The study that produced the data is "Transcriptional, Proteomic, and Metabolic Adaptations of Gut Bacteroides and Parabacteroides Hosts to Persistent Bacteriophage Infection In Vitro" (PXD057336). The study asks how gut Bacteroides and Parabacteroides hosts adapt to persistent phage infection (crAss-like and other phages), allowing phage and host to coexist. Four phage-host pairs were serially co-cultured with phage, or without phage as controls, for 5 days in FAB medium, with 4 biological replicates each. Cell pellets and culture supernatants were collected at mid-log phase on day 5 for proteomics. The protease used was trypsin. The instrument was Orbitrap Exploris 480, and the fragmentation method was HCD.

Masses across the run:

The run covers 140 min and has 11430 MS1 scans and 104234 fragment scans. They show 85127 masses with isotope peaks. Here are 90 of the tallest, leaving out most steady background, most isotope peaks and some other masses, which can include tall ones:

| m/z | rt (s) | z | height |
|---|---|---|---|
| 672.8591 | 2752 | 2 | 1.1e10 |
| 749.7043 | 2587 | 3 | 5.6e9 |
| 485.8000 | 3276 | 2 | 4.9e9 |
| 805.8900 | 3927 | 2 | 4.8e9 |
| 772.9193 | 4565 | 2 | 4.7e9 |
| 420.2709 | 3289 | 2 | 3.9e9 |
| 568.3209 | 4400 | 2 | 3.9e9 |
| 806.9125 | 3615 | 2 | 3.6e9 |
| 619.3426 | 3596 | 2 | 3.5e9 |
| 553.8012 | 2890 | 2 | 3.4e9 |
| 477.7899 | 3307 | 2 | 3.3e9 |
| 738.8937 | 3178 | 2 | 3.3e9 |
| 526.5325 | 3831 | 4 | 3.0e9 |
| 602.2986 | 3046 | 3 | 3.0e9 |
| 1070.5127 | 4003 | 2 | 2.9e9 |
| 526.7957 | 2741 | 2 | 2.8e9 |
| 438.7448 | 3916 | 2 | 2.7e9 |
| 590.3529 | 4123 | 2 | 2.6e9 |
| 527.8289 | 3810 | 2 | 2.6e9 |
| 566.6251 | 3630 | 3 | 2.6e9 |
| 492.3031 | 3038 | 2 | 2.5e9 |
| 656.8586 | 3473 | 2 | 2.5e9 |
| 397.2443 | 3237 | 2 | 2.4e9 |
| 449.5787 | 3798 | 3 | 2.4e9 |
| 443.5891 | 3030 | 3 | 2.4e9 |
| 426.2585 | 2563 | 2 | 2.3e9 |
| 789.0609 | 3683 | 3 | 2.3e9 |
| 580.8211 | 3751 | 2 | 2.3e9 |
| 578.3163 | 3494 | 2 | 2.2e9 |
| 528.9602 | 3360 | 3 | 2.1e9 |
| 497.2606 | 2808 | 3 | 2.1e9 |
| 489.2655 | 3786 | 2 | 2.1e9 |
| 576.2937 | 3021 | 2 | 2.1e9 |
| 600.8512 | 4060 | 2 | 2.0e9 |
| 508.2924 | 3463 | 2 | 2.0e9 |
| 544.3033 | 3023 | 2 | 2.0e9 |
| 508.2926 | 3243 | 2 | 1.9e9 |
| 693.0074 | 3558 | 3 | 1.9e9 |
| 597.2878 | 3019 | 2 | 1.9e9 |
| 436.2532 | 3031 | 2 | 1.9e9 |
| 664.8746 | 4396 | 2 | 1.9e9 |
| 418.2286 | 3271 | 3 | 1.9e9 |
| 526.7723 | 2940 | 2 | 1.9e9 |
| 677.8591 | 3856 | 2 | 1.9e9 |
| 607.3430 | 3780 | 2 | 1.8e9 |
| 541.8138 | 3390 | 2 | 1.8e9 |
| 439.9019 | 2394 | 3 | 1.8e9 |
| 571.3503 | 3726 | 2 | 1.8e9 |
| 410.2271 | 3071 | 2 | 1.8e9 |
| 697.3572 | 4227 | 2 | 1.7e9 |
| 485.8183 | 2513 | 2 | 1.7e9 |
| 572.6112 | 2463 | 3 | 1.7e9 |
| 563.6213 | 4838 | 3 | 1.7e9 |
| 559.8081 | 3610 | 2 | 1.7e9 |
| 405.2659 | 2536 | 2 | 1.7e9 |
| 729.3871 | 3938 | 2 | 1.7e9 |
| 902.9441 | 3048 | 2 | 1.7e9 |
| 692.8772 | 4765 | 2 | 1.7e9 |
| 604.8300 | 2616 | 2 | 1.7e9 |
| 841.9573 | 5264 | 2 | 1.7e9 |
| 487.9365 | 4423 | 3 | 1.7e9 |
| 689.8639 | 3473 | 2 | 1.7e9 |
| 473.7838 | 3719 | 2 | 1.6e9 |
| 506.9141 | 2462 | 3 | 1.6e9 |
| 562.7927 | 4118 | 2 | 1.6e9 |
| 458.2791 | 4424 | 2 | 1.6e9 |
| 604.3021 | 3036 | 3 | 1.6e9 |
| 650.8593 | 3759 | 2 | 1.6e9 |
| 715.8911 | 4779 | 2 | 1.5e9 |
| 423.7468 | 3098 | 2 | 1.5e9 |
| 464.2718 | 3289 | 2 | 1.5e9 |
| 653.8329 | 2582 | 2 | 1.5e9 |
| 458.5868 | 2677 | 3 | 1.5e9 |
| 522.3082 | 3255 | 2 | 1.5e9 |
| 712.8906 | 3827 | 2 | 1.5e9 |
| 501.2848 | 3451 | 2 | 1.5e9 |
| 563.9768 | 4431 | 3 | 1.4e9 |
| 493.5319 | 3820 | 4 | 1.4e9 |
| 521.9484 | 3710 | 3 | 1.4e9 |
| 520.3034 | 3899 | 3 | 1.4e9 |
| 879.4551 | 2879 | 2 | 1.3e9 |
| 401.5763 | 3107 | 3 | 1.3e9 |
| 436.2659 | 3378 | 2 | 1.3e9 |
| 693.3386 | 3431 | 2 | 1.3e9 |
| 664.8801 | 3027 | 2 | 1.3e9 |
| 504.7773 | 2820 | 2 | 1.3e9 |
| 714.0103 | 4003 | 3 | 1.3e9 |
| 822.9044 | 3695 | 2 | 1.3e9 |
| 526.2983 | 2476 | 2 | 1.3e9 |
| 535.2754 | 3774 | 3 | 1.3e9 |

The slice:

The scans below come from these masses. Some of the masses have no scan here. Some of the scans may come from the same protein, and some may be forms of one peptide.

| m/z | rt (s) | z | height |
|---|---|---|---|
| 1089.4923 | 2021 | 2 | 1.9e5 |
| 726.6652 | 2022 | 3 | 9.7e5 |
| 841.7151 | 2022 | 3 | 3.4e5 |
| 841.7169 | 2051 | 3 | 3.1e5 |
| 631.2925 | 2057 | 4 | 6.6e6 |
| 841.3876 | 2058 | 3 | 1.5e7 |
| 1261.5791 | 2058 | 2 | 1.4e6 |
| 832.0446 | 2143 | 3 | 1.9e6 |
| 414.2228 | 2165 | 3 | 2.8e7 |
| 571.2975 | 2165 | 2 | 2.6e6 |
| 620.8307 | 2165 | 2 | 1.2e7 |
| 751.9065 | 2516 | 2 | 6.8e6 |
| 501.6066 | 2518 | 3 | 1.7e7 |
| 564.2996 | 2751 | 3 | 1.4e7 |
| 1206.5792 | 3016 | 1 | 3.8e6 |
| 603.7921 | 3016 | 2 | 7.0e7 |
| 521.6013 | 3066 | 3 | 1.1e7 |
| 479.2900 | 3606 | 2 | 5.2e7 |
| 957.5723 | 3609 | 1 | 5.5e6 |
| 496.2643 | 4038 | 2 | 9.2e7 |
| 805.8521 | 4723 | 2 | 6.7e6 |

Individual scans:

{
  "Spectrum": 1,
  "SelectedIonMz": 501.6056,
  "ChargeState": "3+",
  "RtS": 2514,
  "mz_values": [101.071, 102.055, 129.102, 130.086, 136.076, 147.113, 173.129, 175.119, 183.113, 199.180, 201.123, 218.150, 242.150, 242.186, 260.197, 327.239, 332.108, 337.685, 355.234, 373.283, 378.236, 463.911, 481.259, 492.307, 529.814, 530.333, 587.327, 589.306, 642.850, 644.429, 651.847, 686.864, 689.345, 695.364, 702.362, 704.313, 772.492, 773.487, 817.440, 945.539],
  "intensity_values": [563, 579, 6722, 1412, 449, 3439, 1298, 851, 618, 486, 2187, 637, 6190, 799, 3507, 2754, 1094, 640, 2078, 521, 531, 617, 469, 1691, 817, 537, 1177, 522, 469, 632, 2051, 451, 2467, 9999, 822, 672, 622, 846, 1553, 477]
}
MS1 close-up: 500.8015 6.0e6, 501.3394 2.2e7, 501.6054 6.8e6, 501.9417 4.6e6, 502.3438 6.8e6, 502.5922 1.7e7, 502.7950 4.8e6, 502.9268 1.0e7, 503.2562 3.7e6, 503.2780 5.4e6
Rank 1: ISEDLKKAEEAAAK (confidence 0.99)
Protein: ATP-dependent zinc metalloprotease FtsH (ftsH, A0A3E4KSY1, Bacteroides intestinalis)
Assigned peaks: y1 147.11; y2 218.15; y7 689.35; y8 817.44; y9 945.54; y10++ 529.81; y11++ 587.33; y12++ 651.85; y13++ 695.36; y13+++ 463.91; b2 201.12; y1-H2O 129.10; y1-NH3 130.09; b2-H2O 183.11; a2 173.13; internal-LK 242.19; internal-SED 332.11; imm. E 102.06

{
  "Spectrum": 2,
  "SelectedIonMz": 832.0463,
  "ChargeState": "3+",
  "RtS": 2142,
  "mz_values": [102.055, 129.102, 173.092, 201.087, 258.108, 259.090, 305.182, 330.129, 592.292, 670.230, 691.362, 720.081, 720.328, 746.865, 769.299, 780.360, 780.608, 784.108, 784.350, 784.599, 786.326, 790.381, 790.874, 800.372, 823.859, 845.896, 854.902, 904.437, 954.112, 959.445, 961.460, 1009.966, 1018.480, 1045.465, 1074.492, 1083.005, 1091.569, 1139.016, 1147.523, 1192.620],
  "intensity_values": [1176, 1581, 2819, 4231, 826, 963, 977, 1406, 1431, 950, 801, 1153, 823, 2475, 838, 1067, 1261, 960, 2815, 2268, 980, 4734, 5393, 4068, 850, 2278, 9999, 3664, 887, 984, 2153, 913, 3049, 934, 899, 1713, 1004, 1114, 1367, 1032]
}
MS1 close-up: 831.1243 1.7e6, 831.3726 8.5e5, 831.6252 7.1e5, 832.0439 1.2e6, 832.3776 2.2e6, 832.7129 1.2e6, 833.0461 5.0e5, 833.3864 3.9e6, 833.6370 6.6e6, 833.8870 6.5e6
Rank 1: AEEENNVESGNETGNTKVSAEGTK (confidence 0.99)
Protein: ATP-dependent zinc metalloprotease FtsH (ftsH, A0A3E4KSY1, Bacteroides intestinalis)
Assigned peaks: y3 305.18; y6 592.29; y7 691.36; y11 1091.57; y12 1192.62; y15++ 746.87; y16++ 790.38; y17++ 854.90; y18++ 904.44; y19++ 961.46; y20++ 1018.48; y21++ 1083.01; y22++ 1147.52; b2 201.09; b3 330.13; b7 786.33; y1-H2O 129.10; y17-H2O++ 845.90; y20-NH3++ 1009.97; y21-NH3++ 1074.49; y22-NH3++ 1139.02; b6-NH3 670.23; b7-NH3 769.30; a2 173.09; internal-AEG 258.11; internal-EE 259.09; imm. E 102.06

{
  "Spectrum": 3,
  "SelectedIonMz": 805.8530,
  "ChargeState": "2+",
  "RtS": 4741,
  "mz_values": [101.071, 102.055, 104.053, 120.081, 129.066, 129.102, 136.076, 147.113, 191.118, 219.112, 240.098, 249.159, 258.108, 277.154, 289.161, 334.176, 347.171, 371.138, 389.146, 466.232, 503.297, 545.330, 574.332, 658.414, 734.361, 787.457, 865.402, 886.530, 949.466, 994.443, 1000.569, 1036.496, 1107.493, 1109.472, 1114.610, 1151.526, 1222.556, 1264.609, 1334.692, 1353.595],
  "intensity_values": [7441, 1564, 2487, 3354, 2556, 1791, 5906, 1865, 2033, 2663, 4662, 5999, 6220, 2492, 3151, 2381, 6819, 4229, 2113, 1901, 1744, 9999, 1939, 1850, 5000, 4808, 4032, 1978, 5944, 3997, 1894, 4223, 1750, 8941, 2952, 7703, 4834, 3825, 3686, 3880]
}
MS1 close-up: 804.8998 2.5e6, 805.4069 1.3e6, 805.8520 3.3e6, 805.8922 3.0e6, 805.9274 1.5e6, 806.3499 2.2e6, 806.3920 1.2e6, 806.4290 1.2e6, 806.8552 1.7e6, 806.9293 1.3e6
Rank 1: EQMLDEMC(+57.02)ATLGGR (confidence 0.99)
Protein: ATP-dependent zinc metalloprotease FtsH (ftsH, A0A3E4KSY1, Bacteroides intestinalis)
Assigned peaks: y3 289.16; y5 503.30; y6 574.33; y7 734.36; y8 865.40; y9 994.44; y10 1109.47; y11 1222.56; y12 1353.60; b2 258.11; b3 389.15; b2-H2O 240.10; b3-H2O 371.14; a1 102.06; imm. Q 101.07; imm. M 104.05
Likely co-fragmented peptide: IYGYNNVEIPSTLK (2+), giving y1 147.11; b2 277.15; b3 334.18; y5 545.33; y6 658.41; y7 787.46; y8 886.53; y9 1000.57; y10 1114.61; y12 1334.69

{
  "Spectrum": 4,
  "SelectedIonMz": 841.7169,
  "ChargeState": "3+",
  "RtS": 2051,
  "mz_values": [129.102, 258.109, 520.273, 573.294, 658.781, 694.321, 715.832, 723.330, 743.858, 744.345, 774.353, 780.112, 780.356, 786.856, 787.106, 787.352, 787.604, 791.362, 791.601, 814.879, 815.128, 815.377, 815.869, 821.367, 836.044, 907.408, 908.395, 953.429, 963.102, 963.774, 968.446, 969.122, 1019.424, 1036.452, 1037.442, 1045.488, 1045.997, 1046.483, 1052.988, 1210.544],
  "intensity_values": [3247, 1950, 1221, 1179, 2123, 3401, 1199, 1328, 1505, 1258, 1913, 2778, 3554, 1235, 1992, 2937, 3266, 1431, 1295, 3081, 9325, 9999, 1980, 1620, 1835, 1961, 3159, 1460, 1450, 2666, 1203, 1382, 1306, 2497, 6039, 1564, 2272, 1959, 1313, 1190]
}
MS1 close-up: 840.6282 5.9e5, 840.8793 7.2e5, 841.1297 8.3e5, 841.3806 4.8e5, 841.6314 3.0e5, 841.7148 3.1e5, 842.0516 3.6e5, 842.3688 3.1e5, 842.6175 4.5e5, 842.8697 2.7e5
Rank 1: SEKEVKAEEENNVESGN(+0.98)ETGNTK (confidence 0.80) or something else (confidence 0.20)
Protein: ATP-dependent zinc metalloprotease FtsH (ftsH, A0A3E4KSY1, Bacteroides intestinalis), if the peptide is right
Assigned peaks: y5 520.27; y8 821.37; y9 908.40; y10 1037.44; b5 573.29; b12++ 694.32; b13++ 743.86; y1-H2O 129.10; y10-H2O 1019.42; prec-NH3+++ 836.04

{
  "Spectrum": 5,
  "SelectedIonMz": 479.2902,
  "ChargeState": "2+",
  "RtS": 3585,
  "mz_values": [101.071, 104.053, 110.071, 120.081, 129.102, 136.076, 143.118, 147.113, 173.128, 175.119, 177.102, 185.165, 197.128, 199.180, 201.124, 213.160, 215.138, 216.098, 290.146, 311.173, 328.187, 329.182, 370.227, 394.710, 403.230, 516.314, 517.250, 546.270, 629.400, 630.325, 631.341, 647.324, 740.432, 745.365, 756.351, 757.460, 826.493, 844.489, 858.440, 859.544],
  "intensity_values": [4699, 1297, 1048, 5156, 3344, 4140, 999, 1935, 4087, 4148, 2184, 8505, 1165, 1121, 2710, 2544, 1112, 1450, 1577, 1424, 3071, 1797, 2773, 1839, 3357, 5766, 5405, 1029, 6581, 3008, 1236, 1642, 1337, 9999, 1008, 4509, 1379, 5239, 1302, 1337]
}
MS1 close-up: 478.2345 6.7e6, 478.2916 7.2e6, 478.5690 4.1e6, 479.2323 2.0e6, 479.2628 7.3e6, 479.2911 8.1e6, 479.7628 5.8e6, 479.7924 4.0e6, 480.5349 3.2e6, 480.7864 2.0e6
Rank 1: LSQLLIDR (confidence 0.99)
Protein: ATP-dependent zinc metalloprotease FtsH (ftsH, A0A3E4KSY1, Bacteroides intestinalis)
Assigned peaks: y1 175.12; y2 290.15; y3 403.23; y4 516.31; y5 629.40; y6 757.46; y7 844.49; b2 201.12; b3 329.18; y6-NH3 740.43; y6-H2O++ 370.23; b3-H2O 311.17; a2 173.13; imm. Q 101.07

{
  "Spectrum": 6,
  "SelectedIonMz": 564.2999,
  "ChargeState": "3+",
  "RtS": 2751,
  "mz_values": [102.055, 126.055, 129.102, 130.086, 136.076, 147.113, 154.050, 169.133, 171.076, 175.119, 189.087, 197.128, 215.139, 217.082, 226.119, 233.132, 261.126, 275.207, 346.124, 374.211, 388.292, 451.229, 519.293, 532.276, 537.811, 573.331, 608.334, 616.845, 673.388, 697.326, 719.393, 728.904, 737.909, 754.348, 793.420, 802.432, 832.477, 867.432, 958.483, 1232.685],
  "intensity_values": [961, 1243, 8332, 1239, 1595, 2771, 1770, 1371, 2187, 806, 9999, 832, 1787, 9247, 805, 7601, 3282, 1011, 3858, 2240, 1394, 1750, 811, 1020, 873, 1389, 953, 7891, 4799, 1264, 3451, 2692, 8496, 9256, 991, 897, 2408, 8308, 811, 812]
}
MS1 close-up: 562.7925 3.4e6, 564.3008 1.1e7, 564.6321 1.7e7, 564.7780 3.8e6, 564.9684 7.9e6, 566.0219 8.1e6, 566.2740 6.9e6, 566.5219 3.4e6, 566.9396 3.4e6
Rank 1: SEEISANKISEDLKK (confidence 0.99)
Protein: ATP-dependent zinc metalloprotease FtsH (ftsH, A0A3E4KSY1, Bacteroides intestinalis)
Assigned peaks: y1 147.11; y2 275.21; y3 388.29; y6 719.39; y7 832.48; y9++ 537.81; y10++ 573.33; y11 1232.69; y11++ 616.85; y12++ 673.39; y13++ 737.91; y14++ 802.43; b2 217.08; b3 346.12; y1-H2O 129.10; y1-NH3 130.09; y11-NH3++ 608.33; y13-H2O++ 728.90; y14-H2O++ 793.42; a2 189.09; imm. E 102.06
Likely co-fragmented peptide: M(+15.99)IIGGGSAYSR (2+), giving y1 175.12; b2 261.13; b3 374.21; y7 697.33; y8 754.35; y9 867.43

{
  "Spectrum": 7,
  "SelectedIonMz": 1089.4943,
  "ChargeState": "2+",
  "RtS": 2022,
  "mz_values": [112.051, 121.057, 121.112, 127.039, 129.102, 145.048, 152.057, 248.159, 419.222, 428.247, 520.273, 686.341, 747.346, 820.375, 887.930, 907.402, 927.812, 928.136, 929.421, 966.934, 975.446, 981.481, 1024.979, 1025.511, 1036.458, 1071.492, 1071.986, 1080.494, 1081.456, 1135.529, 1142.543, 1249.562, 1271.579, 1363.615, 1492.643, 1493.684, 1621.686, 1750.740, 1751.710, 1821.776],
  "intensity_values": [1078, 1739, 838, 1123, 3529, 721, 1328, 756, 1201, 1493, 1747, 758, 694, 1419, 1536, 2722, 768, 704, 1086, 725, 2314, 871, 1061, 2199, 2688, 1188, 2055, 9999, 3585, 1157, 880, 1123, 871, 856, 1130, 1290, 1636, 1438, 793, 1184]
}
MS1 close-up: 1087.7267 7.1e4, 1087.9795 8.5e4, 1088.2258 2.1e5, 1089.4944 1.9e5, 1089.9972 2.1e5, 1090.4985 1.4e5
Rank 1: EVKAEEENNVESGNETGNTK (confidence 0.99)
Protein: ATP-dependent zinc metalloprotease FtsH (ftsH, A0A3E4KSY1, Bacteroides intestinalis)
Assigned peaks: y2 248.16; y4 419.22; y5 520.27; y8 820.38; y9 907.40; y10 1036.46; y11 1135.53; y12 1249.56; y13 1363.62; y14 1492.64; y15 1621.69; y16 1750.74; y17 1821.78; y18++ 975.45; y19++ 1024.98; b4 428.25; b6 686.34; b8 929.42; b10 1142.54; b11 1271.58; y1-H2O 129.10; y18-NH3++ 966.93; prec-H2O++ 1080.49

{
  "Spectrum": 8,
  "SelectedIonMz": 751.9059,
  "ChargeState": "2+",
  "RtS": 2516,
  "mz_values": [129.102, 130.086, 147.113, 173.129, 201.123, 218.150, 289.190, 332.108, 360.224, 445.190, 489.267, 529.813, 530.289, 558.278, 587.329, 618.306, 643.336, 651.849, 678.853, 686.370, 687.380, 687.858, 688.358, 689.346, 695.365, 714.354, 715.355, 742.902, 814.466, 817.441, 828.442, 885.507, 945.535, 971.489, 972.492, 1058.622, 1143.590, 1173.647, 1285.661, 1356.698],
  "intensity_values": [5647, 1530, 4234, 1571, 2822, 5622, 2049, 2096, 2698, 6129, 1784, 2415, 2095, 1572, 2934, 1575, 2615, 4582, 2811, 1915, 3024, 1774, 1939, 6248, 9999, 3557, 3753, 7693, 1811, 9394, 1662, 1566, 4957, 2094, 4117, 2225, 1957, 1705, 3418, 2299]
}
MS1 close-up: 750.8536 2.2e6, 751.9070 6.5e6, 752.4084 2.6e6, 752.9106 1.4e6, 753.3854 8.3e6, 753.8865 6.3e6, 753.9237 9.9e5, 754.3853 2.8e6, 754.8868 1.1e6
The same neutral mass as scan 1, at another charge and at about the same time. Recurring here: scan 1's y2, y7, y8, y9, y10++, y11++, y12++ and y13++.
Rank 1: ISEDLKKAEEAAAK (confidence 0.99)
Protein: ATP-dependent zinc metalloprotease FtsH (ftsH, A0A3E4KSY1, Bacteroides intestinalis)
Assigned peaks: y1 147.11; y2 218.15; y3 289.19; y4 360.22; y5 489.27; y6 618.31; y7 689.35; y8 817.44; y9 945.54; y10 1058.62; y10++ 529.81; y11 1173.65; y11++ 587.33; y12++ 651.85; y13++ 695.37; b2 201.12; b4 445.19; b5 558.28; b6 686.37; b7 814.47; b8 885.51; b10 1143.59; b12 1285.66; b12++ 643.34; b13 1356.70; b13++ 678.85; y1-H2O 129.10; y1-NH3 130.09; a2 173.13; prec-H2O++ 742.90; internal-SED 332.11

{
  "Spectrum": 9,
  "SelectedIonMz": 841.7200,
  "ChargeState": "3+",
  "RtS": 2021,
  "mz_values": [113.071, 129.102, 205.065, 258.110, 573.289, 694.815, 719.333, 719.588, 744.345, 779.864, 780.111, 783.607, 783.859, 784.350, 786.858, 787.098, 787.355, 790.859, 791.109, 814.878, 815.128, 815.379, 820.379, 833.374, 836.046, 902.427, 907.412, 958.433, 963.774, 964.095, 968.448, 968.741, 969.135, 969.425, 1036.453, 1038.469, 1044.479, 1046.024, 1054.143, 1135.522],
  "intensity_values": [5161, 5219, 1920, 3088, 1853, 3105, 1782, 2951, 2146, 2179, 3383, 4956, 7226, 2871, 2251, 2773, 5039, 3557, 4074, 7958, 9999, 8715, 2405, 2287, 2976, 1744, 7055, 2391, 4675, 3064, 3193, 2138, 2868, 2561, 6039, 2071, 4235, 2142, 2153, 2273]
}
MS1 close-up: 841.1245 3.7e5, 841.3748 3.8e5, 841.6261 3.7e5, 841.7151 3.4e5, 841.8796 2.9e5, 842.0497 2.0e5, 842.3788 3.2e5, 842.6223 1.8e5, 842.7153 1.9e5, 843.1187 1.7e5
Rank 1: SEKEVKAEEEN(+0.98)NVESGNETGNTK (confidence 0.30) or SEKEVKAEEENN(+0.98)VESGNETGNTK (confidence 0.25) or something else (confidence 0.45)
Protein: ATP-dependent zinc metalloprotease FtsH (ftsH, A0A3E4KSY1, Bacteroides intestinalis), if the peptide is right
Assigned peaks, assuming the first: y8 820.38; y9 907.41; y10 1036.45; y11 1135.52; b5 573.29; b12++ 694.82; b13++ 744.35; y1-H2O 129.10; prec-NH3+++ 836.05

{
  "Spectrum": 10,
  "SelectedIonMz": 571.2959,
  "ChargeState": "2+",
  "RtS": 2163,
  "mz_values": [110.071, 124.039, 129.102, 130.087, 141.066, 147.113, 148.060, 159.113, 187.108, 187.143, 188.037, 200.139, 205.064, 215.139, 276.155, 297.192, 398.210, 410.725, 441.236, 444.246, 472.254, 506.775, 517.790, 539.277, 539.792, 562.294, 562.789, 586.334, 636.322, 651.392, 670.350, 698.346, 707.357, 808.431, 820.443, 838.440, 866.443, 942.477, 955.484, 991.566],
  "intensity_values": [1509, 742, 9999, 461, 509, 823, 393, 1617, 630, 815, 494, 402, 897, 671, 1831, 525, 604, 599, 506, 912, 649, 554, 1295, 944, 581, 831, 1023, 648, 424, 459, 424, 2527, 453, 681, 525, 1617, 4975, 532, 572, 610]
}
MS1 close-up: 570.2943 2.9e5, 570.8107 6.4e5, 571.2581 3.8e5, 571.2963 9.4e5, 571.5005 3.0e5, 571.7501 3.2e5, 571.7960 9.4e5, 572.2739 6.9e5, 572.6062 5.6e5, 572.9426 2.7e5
Rank 1: SVERPEPAKE (confidence 0.99)
Protein: ATP-dependent zinc metalloprotease FtsH (ftsH, A0A3E4KSY1, Bacteroides intestinalis)
Assigned peaks: y1 148.06; y2 276.16; y4 444.25; y6 670.35; y8 955.48; b2 187.11; b4 472.25; b6 698.35; b7++ 398.21; b8 866.44; y7-H2O 808.43; a2 159.11; a8 838.44; prec-H2O++ 562.29; prec-NH3++ 562.79; internal-PAK 297.19

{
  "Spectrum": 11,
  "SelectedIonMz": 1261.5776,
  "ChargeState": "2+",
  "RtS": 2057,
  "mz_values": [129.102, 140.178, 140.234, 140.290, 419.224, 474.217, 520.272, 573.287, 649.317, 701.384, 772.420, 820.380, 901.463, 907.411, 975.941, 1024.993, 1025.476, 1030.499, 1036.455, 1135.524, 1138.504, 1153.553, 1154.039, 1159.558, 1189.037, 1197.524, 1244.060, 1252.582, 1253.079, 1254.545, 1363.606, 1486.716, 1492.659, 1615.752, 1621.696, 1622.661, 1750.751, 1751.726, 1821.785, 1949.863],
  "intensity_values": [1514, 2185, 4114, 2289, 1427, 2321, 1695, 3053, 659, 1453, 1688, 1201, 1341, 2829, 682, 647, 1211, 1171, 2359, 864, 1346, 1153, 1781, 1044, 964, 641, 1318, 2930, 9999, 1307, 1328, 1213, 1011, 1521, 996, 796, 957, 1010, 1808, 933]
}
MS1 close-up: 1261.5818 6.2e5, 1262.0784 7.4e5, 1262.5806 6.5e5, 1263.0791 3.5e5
Compared with scan 7, this peptide measures about 344.17 Da heavier. Recurring here: scan 7's y9, y10, y11, y13, y14, y15, y16 and y17. Shifted by that mass: that scan's b4 to 772.42 (b7 here), b6 to 1030.50 (b9 here), b10 to 1486.72 (b13 here), b11 to 1615.75 (b14 here).
Rank 1: SEKEVKAEEENNVESGNETGNTK (confidence 0.99)
Protein: ATP-dependent zinc metalloprotease FtsH (ftsH, A0A3E4KSY1, Bacteroides intestinalis)
Assigned peaks: y4 419.22; y5 520.27; y6 649.32; y8 820.38; y9 907.41; y10 1036.46; y11 1135.52; y13 1363.61; y14 1492.66; y15 1621.70; y16 1750.75; y17 1821.79; y18 1949.86; y21++ 1153.55; b4 474.22; b5 573.29; b6 701.38; b7 772.42; b8 901.46; b9 1030.50; b10 1159.56; b13 1486.72; b14 1615.75; y1-H2O 129.10; prec-H2O++ 1252.58; prec-NH3++ 1253.08

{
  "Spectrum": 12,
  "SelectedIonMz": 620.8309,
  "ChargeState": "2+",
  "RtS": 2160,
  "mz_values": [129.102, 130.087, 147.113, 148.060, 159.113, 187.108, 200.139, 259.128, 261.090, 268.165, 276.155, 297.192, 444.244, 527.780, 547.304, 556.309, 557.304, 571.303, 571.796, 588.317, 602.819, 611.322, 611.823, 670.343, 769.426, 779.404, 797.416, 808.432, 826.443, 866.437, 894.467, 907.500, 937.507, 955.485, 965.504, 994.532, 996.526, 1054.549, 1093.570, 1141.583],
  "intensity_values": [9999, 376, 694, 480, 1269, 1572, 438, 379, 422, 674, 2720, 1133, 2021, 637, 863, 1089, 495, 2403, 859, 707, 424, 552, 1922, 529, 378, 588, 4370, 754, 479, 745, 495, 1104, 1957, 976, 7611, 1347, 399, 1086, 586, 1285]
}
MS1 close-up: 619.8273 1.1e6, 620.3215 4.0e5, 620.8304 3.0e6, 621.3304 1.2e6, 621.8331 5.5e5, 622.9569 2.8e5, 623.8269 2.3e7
Compared with scan 10, the neutral mass is about 99.07 Da heavier. The two peak together, so the shorter may have broken off the longer in the ion source. Recurring here: that scan's y1, y2, y4, y6 and y8. Moved by the same mass: that scan's b6 to 797.42 (b7 here), b8 to 965.50 (b9 here).
Rank 1: VSVERPEPAKE (confidence 0.99)
Protein: ATP-dependent zinc metalloprotease FtsH (ftsH, A0A3E4KSY1, Bacteroides intestinalis)
Assigned peaks: y1 148.06; y2 276.16; y4 444.24; y6 670.34; y7 826.44; y8 955.49; y9 1054.55; y9++ 527.78; y10 1141.58; b2 187.11; b7 797.42; b8 894.47; b9 965.50; b10++ 547.30; y2-NH3 259.13; y7-H2O 808.43; b3-H2O 268.17; b7-H2O 779.40; a2 159.11; a9 937.51; prec-H2O++ 611.82; internal-AK 200.14; internal-PAK 297.19

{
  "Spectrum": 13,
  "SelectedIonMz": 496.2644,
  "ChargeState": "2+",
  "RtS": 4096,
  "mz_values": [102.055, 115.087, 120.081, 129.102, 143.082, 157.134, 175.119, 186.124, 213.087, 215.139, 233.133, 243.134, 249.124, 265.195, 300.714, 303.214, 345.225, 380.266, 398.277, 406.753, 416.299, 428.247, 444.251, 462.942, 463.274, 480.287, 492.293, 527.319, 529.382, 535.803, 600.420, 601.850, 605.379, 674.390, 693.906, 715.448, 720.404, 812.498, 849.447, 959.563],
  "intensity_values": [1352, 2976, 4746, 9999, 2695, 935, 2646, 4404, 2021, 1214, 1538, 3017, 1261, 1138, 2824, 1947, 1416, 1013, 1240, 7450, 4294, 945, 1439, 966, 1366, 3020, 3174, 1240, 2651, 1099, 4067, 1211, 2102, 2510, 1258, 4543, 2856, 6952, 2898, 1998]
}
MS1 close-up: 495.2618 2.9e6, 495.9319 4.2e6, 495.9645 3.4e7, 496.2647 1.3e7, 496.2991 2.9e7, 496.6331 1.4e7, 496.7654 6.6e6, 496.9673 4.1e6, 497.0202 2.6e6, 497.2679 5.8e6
Rank 1: AAEDLFIGR (confidence 0.50) or AAEDLFLGR (confidence 0.50)
Protein: ATP-dependent zinc metalloprotease FtsH (ftsH, A0A3E4KSY1, Bacteroides intestinalis)
Assigned peaks, assuming the first: y1 175.12; y3 345.23; y4 492.29; y5 605.38; y6 720.40; y7 849.45; b2 143.08; a2 115.09; imm. E 102.06; imm. F 120.08
Likely co-fragmented peptide: VGKLEFPDALLKR (3+), giving y2 303.21; b4 398.28; y3 416.30; b5 527.32; y4 529.38; y5 600.42; b6 674.39; y6 715.45; y7 812.50; y8 959.56

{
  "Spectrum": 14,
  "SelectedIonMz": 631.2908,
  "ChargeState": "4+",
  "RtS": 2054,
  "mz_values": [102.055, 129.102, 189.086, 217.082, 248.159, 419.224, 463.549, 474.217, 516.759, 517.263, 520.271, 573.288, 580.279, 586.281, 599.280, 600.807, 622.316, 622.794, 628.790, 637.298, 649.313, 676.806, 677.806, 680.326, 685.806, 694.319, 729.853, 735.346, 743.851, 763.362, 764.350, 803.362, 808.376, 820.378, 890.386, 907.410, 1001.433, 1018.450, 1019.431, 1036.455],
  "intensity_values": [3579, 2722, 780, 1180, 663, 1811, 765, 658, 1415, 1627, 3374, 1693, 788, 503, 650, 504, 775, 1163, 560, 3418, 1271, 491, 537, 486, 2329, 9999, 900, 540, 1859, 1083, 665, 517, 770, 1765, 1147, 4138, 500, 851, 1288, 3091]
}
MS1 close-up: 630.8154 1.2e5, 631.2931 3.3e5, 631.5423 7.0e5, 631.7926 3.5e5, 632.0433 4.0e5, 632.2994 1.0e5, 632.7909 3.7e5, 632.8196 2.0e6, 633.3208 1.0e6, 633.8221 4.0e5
The same neutral mass as scan 11, in a different charge state and at about the same time. The peaks in common include scan 11's b4, b5, y4, y5, y6, y8, y9 and y10.
Rank 1: SEKEVKAEEENNVESGNETGNTK (confidence 0.99)
Protein: ATP-dependent zinc metalloprotease FtsH (ftsH, A0A3E4KSY1, Bacteroides intestinalis)
Assigned peaks: y2 248.16; y4 419.22; y5 520.27; y6 649.31; y7 763.36; y8 820.38; y9 907.41; y10 1036.46; b2 217.08; b4 474.22; b5 573.29; b10++ 580.28; b11++ 637.30; b12++ 694.32; b13++ 743.85; b14++ 808.38; y1-H2O 129.10; y9-NH3 890.39; y10-H2O 1018.45; y10-NH3 1019.43; b11-NH3++ 628.79; b12-NH3++ 685.81; b13-NH3++ 735.35; a2 189.09; imm. E 102.06

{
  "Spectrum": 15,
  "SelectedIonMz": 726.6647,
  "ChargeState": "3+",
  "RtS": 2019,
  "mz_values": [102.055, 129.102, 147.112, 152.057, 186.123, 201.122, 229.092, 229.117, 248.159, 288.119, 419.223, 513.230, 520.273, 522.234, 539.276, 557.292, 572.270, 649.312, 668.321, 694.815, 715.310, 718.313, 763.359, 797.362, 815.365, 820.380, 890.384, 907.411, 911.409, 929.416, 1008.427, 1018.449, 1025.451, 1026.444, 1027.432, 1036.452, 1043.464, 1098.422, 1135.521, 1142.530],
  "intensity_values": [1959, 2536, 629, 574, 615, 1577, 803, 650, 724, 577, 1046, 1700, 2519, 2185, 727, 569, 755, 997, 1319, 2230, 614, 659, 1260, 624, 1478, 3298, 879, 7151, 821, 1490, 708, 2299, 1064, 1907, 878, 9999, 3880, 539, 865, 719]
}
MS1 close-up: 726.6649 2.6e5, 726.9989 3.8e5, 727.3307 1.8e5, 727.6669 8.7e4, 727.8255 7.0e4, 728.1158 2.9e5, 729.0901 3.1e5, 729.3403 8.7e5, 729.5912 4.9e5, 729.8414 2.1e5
The same neutral mass as scan 7, at another charge and at about the same time. Recurring here: that scan's b10, y2, y4, y5, y8, y9, y10 and y11.
Rank 1: EVKAEEENNVESGNETGNTK (confidence 0.99)
Protein: ATP-dependent zinc metalloprotease FtsH (ftsH, A0A3E4KSY1, Bacteroides intestinalis)
Assigned peaks: y1 147.11; y2 248.16; y4 419.22; y5 520.27; y6 649.31; y7 763.36; y8 820.38; y9 907.41; y10 1036.45; y11 1135.52; b2 229.12; b5 557.29; b7 815.37; b8 929.42; b9 1043.46; b9++ 522.23; b10 1142.53; y1-H2O 129.10; y9-NH3 890.38; y10-H2O 1018.45; b5-H2O 539.28; b6-H2O 668.32; b7-H2O 797.36; b8-H2O 911.41; b9-H2O 1025.45; b9-NH3 1026.44; b9-H2O++ 513.23; a1 102.06; a2 201.12; internal-NN 229.09; internal-ETG 288.12

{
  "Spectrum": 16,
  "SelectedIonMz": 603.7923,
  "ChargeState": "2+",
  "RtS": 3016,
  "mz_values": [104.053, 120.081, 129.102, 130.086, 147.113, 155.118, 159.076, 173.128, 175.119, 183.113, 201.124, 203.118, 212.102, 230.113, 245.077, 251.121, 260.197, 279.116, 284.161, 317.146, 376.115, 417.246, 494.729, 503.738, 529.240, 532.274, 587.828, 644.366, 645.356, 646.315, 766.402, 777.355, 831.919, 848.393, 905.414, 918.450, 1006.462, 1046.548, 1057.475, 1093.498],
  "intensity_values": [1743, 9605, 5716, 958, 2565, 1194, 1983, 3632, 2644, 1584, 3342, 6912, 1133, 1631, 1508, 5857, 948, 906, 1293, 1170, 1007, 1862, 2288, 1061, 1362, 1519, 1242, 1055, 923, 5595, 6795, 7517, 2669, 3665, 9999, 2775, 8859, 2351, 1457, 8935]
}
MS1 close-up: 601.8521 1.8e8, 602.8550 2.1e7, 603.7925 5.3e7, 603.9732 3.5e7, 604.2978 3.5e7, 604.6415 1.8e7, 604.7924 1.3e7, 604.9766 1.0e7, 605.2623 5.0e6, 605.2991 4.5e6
Rank 1: ISTGAMNDLER (confidence 0.99)
Protein: ATP-dependent zinc metalloprotease FtsH (ftsH, A0A3E4KSY1, Bacteroides intestinalis)
Assigned peaks: y1 175.12; y3 417.25; y4 532.27; y5 646.32; y6 777.36; y7 848.39; y8 905.41; y9 1006.46; y9++ 503.74; y10 1093.50; b2 201.12; y9-H2O++ 494.73; b2-H2O 183.11; b3-H2O 284.16; a2 173.13; internal-TG 159.08; internal-TGA-H2O 212.10; internal-TGA 230.11; internal-STGA 317.15; imm. M 104.05

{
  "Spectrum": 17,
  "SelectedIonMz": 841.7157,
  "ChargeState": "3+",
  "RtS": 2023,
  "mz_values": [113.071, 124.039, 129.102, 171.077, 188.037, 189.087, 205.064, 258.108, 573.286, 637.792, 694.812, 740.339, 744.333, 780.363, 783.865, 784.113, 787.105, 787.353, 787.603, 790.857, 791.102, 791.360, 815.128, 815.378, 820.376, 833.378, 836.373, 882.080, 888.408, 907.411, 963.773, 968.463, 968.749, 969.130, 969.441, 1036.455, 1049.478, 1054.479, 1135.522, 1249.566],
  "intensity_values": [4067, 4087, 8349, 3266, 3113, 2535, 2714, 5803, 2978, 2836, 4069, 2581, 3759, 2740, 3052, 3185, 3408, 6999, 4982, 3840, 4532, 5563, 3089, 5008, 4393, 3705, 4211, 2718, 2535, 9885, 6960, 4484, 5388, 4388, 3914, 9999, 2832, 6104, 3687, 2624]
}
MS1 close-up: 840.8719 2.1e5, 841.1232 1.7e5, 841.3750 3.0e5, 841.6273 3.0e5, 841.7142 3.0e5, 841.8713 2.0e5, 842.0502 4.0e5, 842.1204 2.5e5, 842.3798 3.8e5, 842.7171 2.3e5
Compared with scan 11, the neutral mass is about 0.98 Da heavier. Shared peaks include that scan's b5, y8, y9, y10 and y11.
Rank 1: SEKEVKAEEEN(+0.98)NVESGNETGNTK (confidence 0.65) or something else (confidence 0.35)
Protein: ATP-dependent zinc metalloprotease FtsH (ftsH, A0A3E4KSY1, Bacteroides intestinalis), if the peptide is right
Assigned peaks: y8 820.38; y9 907.41; y10 1036.46; y11 1135.52; y12 1249.57; b5 573.29; b11++ 637.79; b12++ 694.81; y1-H2O 129.10; a2 189.09

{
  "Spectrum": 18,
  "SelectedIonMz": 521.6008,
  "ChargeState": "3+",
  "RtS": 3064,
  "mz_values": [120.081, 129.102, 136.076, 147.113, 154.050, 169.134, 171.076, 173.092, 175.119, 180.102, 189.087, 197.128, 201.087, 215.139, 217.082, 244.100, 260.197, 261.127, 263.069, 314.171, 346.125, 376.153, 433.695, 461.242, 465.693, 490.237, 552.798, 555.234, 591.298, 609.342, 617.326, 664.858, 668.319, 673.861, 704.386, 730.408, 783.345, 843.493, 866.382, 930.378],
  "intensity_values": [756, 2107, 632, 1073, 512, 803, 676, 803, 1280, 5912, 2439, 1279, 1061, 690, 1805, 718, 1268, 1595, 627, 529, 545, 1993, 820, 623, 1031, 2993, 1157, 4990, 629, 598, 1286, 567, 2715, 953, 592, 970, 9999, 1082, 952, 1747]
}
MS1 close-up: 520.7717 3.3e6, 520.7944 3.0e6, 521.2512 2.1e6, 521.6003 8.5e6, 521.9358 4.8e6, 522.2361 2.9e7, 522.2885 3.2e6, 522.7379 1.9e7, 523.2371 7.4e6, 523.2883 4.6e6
Relative to scan 6, the neutral mass is about 128.10 Da lighter. Recurring here: that scan's b2, b3 and y1. Shifted by that mass, divided by the ion's charge: scan 6's y3 to 260.20 (y2 here), y6 to 591.30 (y5 here), y7 to 704.39 (y6 here), y11++ to 552.80 (y10++ here), y12++ to 609.34 (y11++ here).
Rank 1: SEEISANKISEDLK (confidence 0.99)
Protein: ATP-dependent zinc metalloprotease FtsH (ftsH, A0A3E4KSY1, Bacteroides intestinalis)
Assigned peaks: y1 147.11; y2 260.20; y5 591.30; y6 704.39; y10++ 552.80; y11++ 609.34; y12++ 673.86; b2 217.08; b3 346.13; y1-H2O 129.10; y12-H2O++ 664.86; a2 189.09
Likely co-fragmented peptide: LM(+15.99)DIGC(+57.02)YR (2+), giving y1 175.12; b2 261.13; b3 376.15; y4 555.23; y5 668.32; y6 783.35; y7 930.38

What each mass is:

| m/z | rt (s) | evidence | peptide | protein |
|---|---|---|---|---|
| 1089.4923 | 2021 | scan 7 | EVKAEEENNVESGNETGNTK | ftsH |
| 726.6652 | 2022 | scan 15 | EVKAEEENNVESGNETGNTK | ftsH |
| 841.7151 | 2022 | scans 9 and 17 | SEKEVKAEEEN(+0.98)NVESGNETGNTK (uncertain) | ftsH, if the peptide is right |
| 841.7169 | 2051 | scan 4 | SEKEVKAEEENNVESGN(+0.98)ETGNTK (uncertain) | ftsH, if the peptide is right |
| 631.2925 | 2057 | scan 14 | SEKEVKAEEENNVESGNETGNTK | ftsH |
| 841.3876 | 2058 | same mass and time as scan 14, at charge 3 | SEKEVKAEEENNVESGNETGNTK | ftsH |
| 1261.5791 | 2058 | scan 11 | SEKEVKAEEENNVESGNETGNTK | ftsH |
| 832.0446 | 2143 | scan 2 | AEEENNVESGNETGNTKVSAEGTK | ftsH |
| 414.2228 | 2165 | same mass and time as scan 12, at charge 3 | VSVERPEPAKE | ftsH |
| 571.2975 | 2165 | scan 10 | SVERPEPAKE | ftsH |
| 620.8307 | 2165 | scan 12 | VSVERPEPAKE | ftsH |
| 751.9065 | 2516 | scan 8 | ISEDLKKAEEAAAK | ftsH |
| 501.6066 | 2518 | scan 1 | ISEDLKKAEEAAAK | ftsH |
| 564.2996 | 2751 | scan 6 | SEEISANKISEDLKK | ftsH |
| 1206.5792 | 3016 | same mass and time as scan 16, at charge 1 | ISTGAMNDLER | ftsH |
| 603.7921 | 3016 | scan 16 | ISTGAMNDLER | ftsH |
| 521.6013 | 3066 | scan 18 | SEEISANKISEDLK | ftsH |
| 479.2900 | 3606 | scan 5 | LSQLLIDR | ftsH |
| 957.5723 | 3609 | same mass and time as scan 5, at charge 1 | LSQLLIDR | ftsH |
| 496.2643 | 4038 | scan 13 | AAEDLFIGR (I or L uncertain) | ftsH |
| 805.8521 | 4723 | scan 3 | EQMLDEMC(+57.02)ATLGGR | ftsH |

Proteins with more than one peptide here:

- Scans 1, 2, 3, 5, 6, 7, 8, 10, 11, 12, 13, 14, 15, 16 and 18: 12 peptides of ATP-dependent zinc metalloprotease FtsH (ftsH, A0A3E4KSY1, Bacteroides intestinalis). These scans cover residues 500-533, 605-612, 633-654 and 659-699 of its 699 residues. Scans 4, 9 and 17 may belong here too.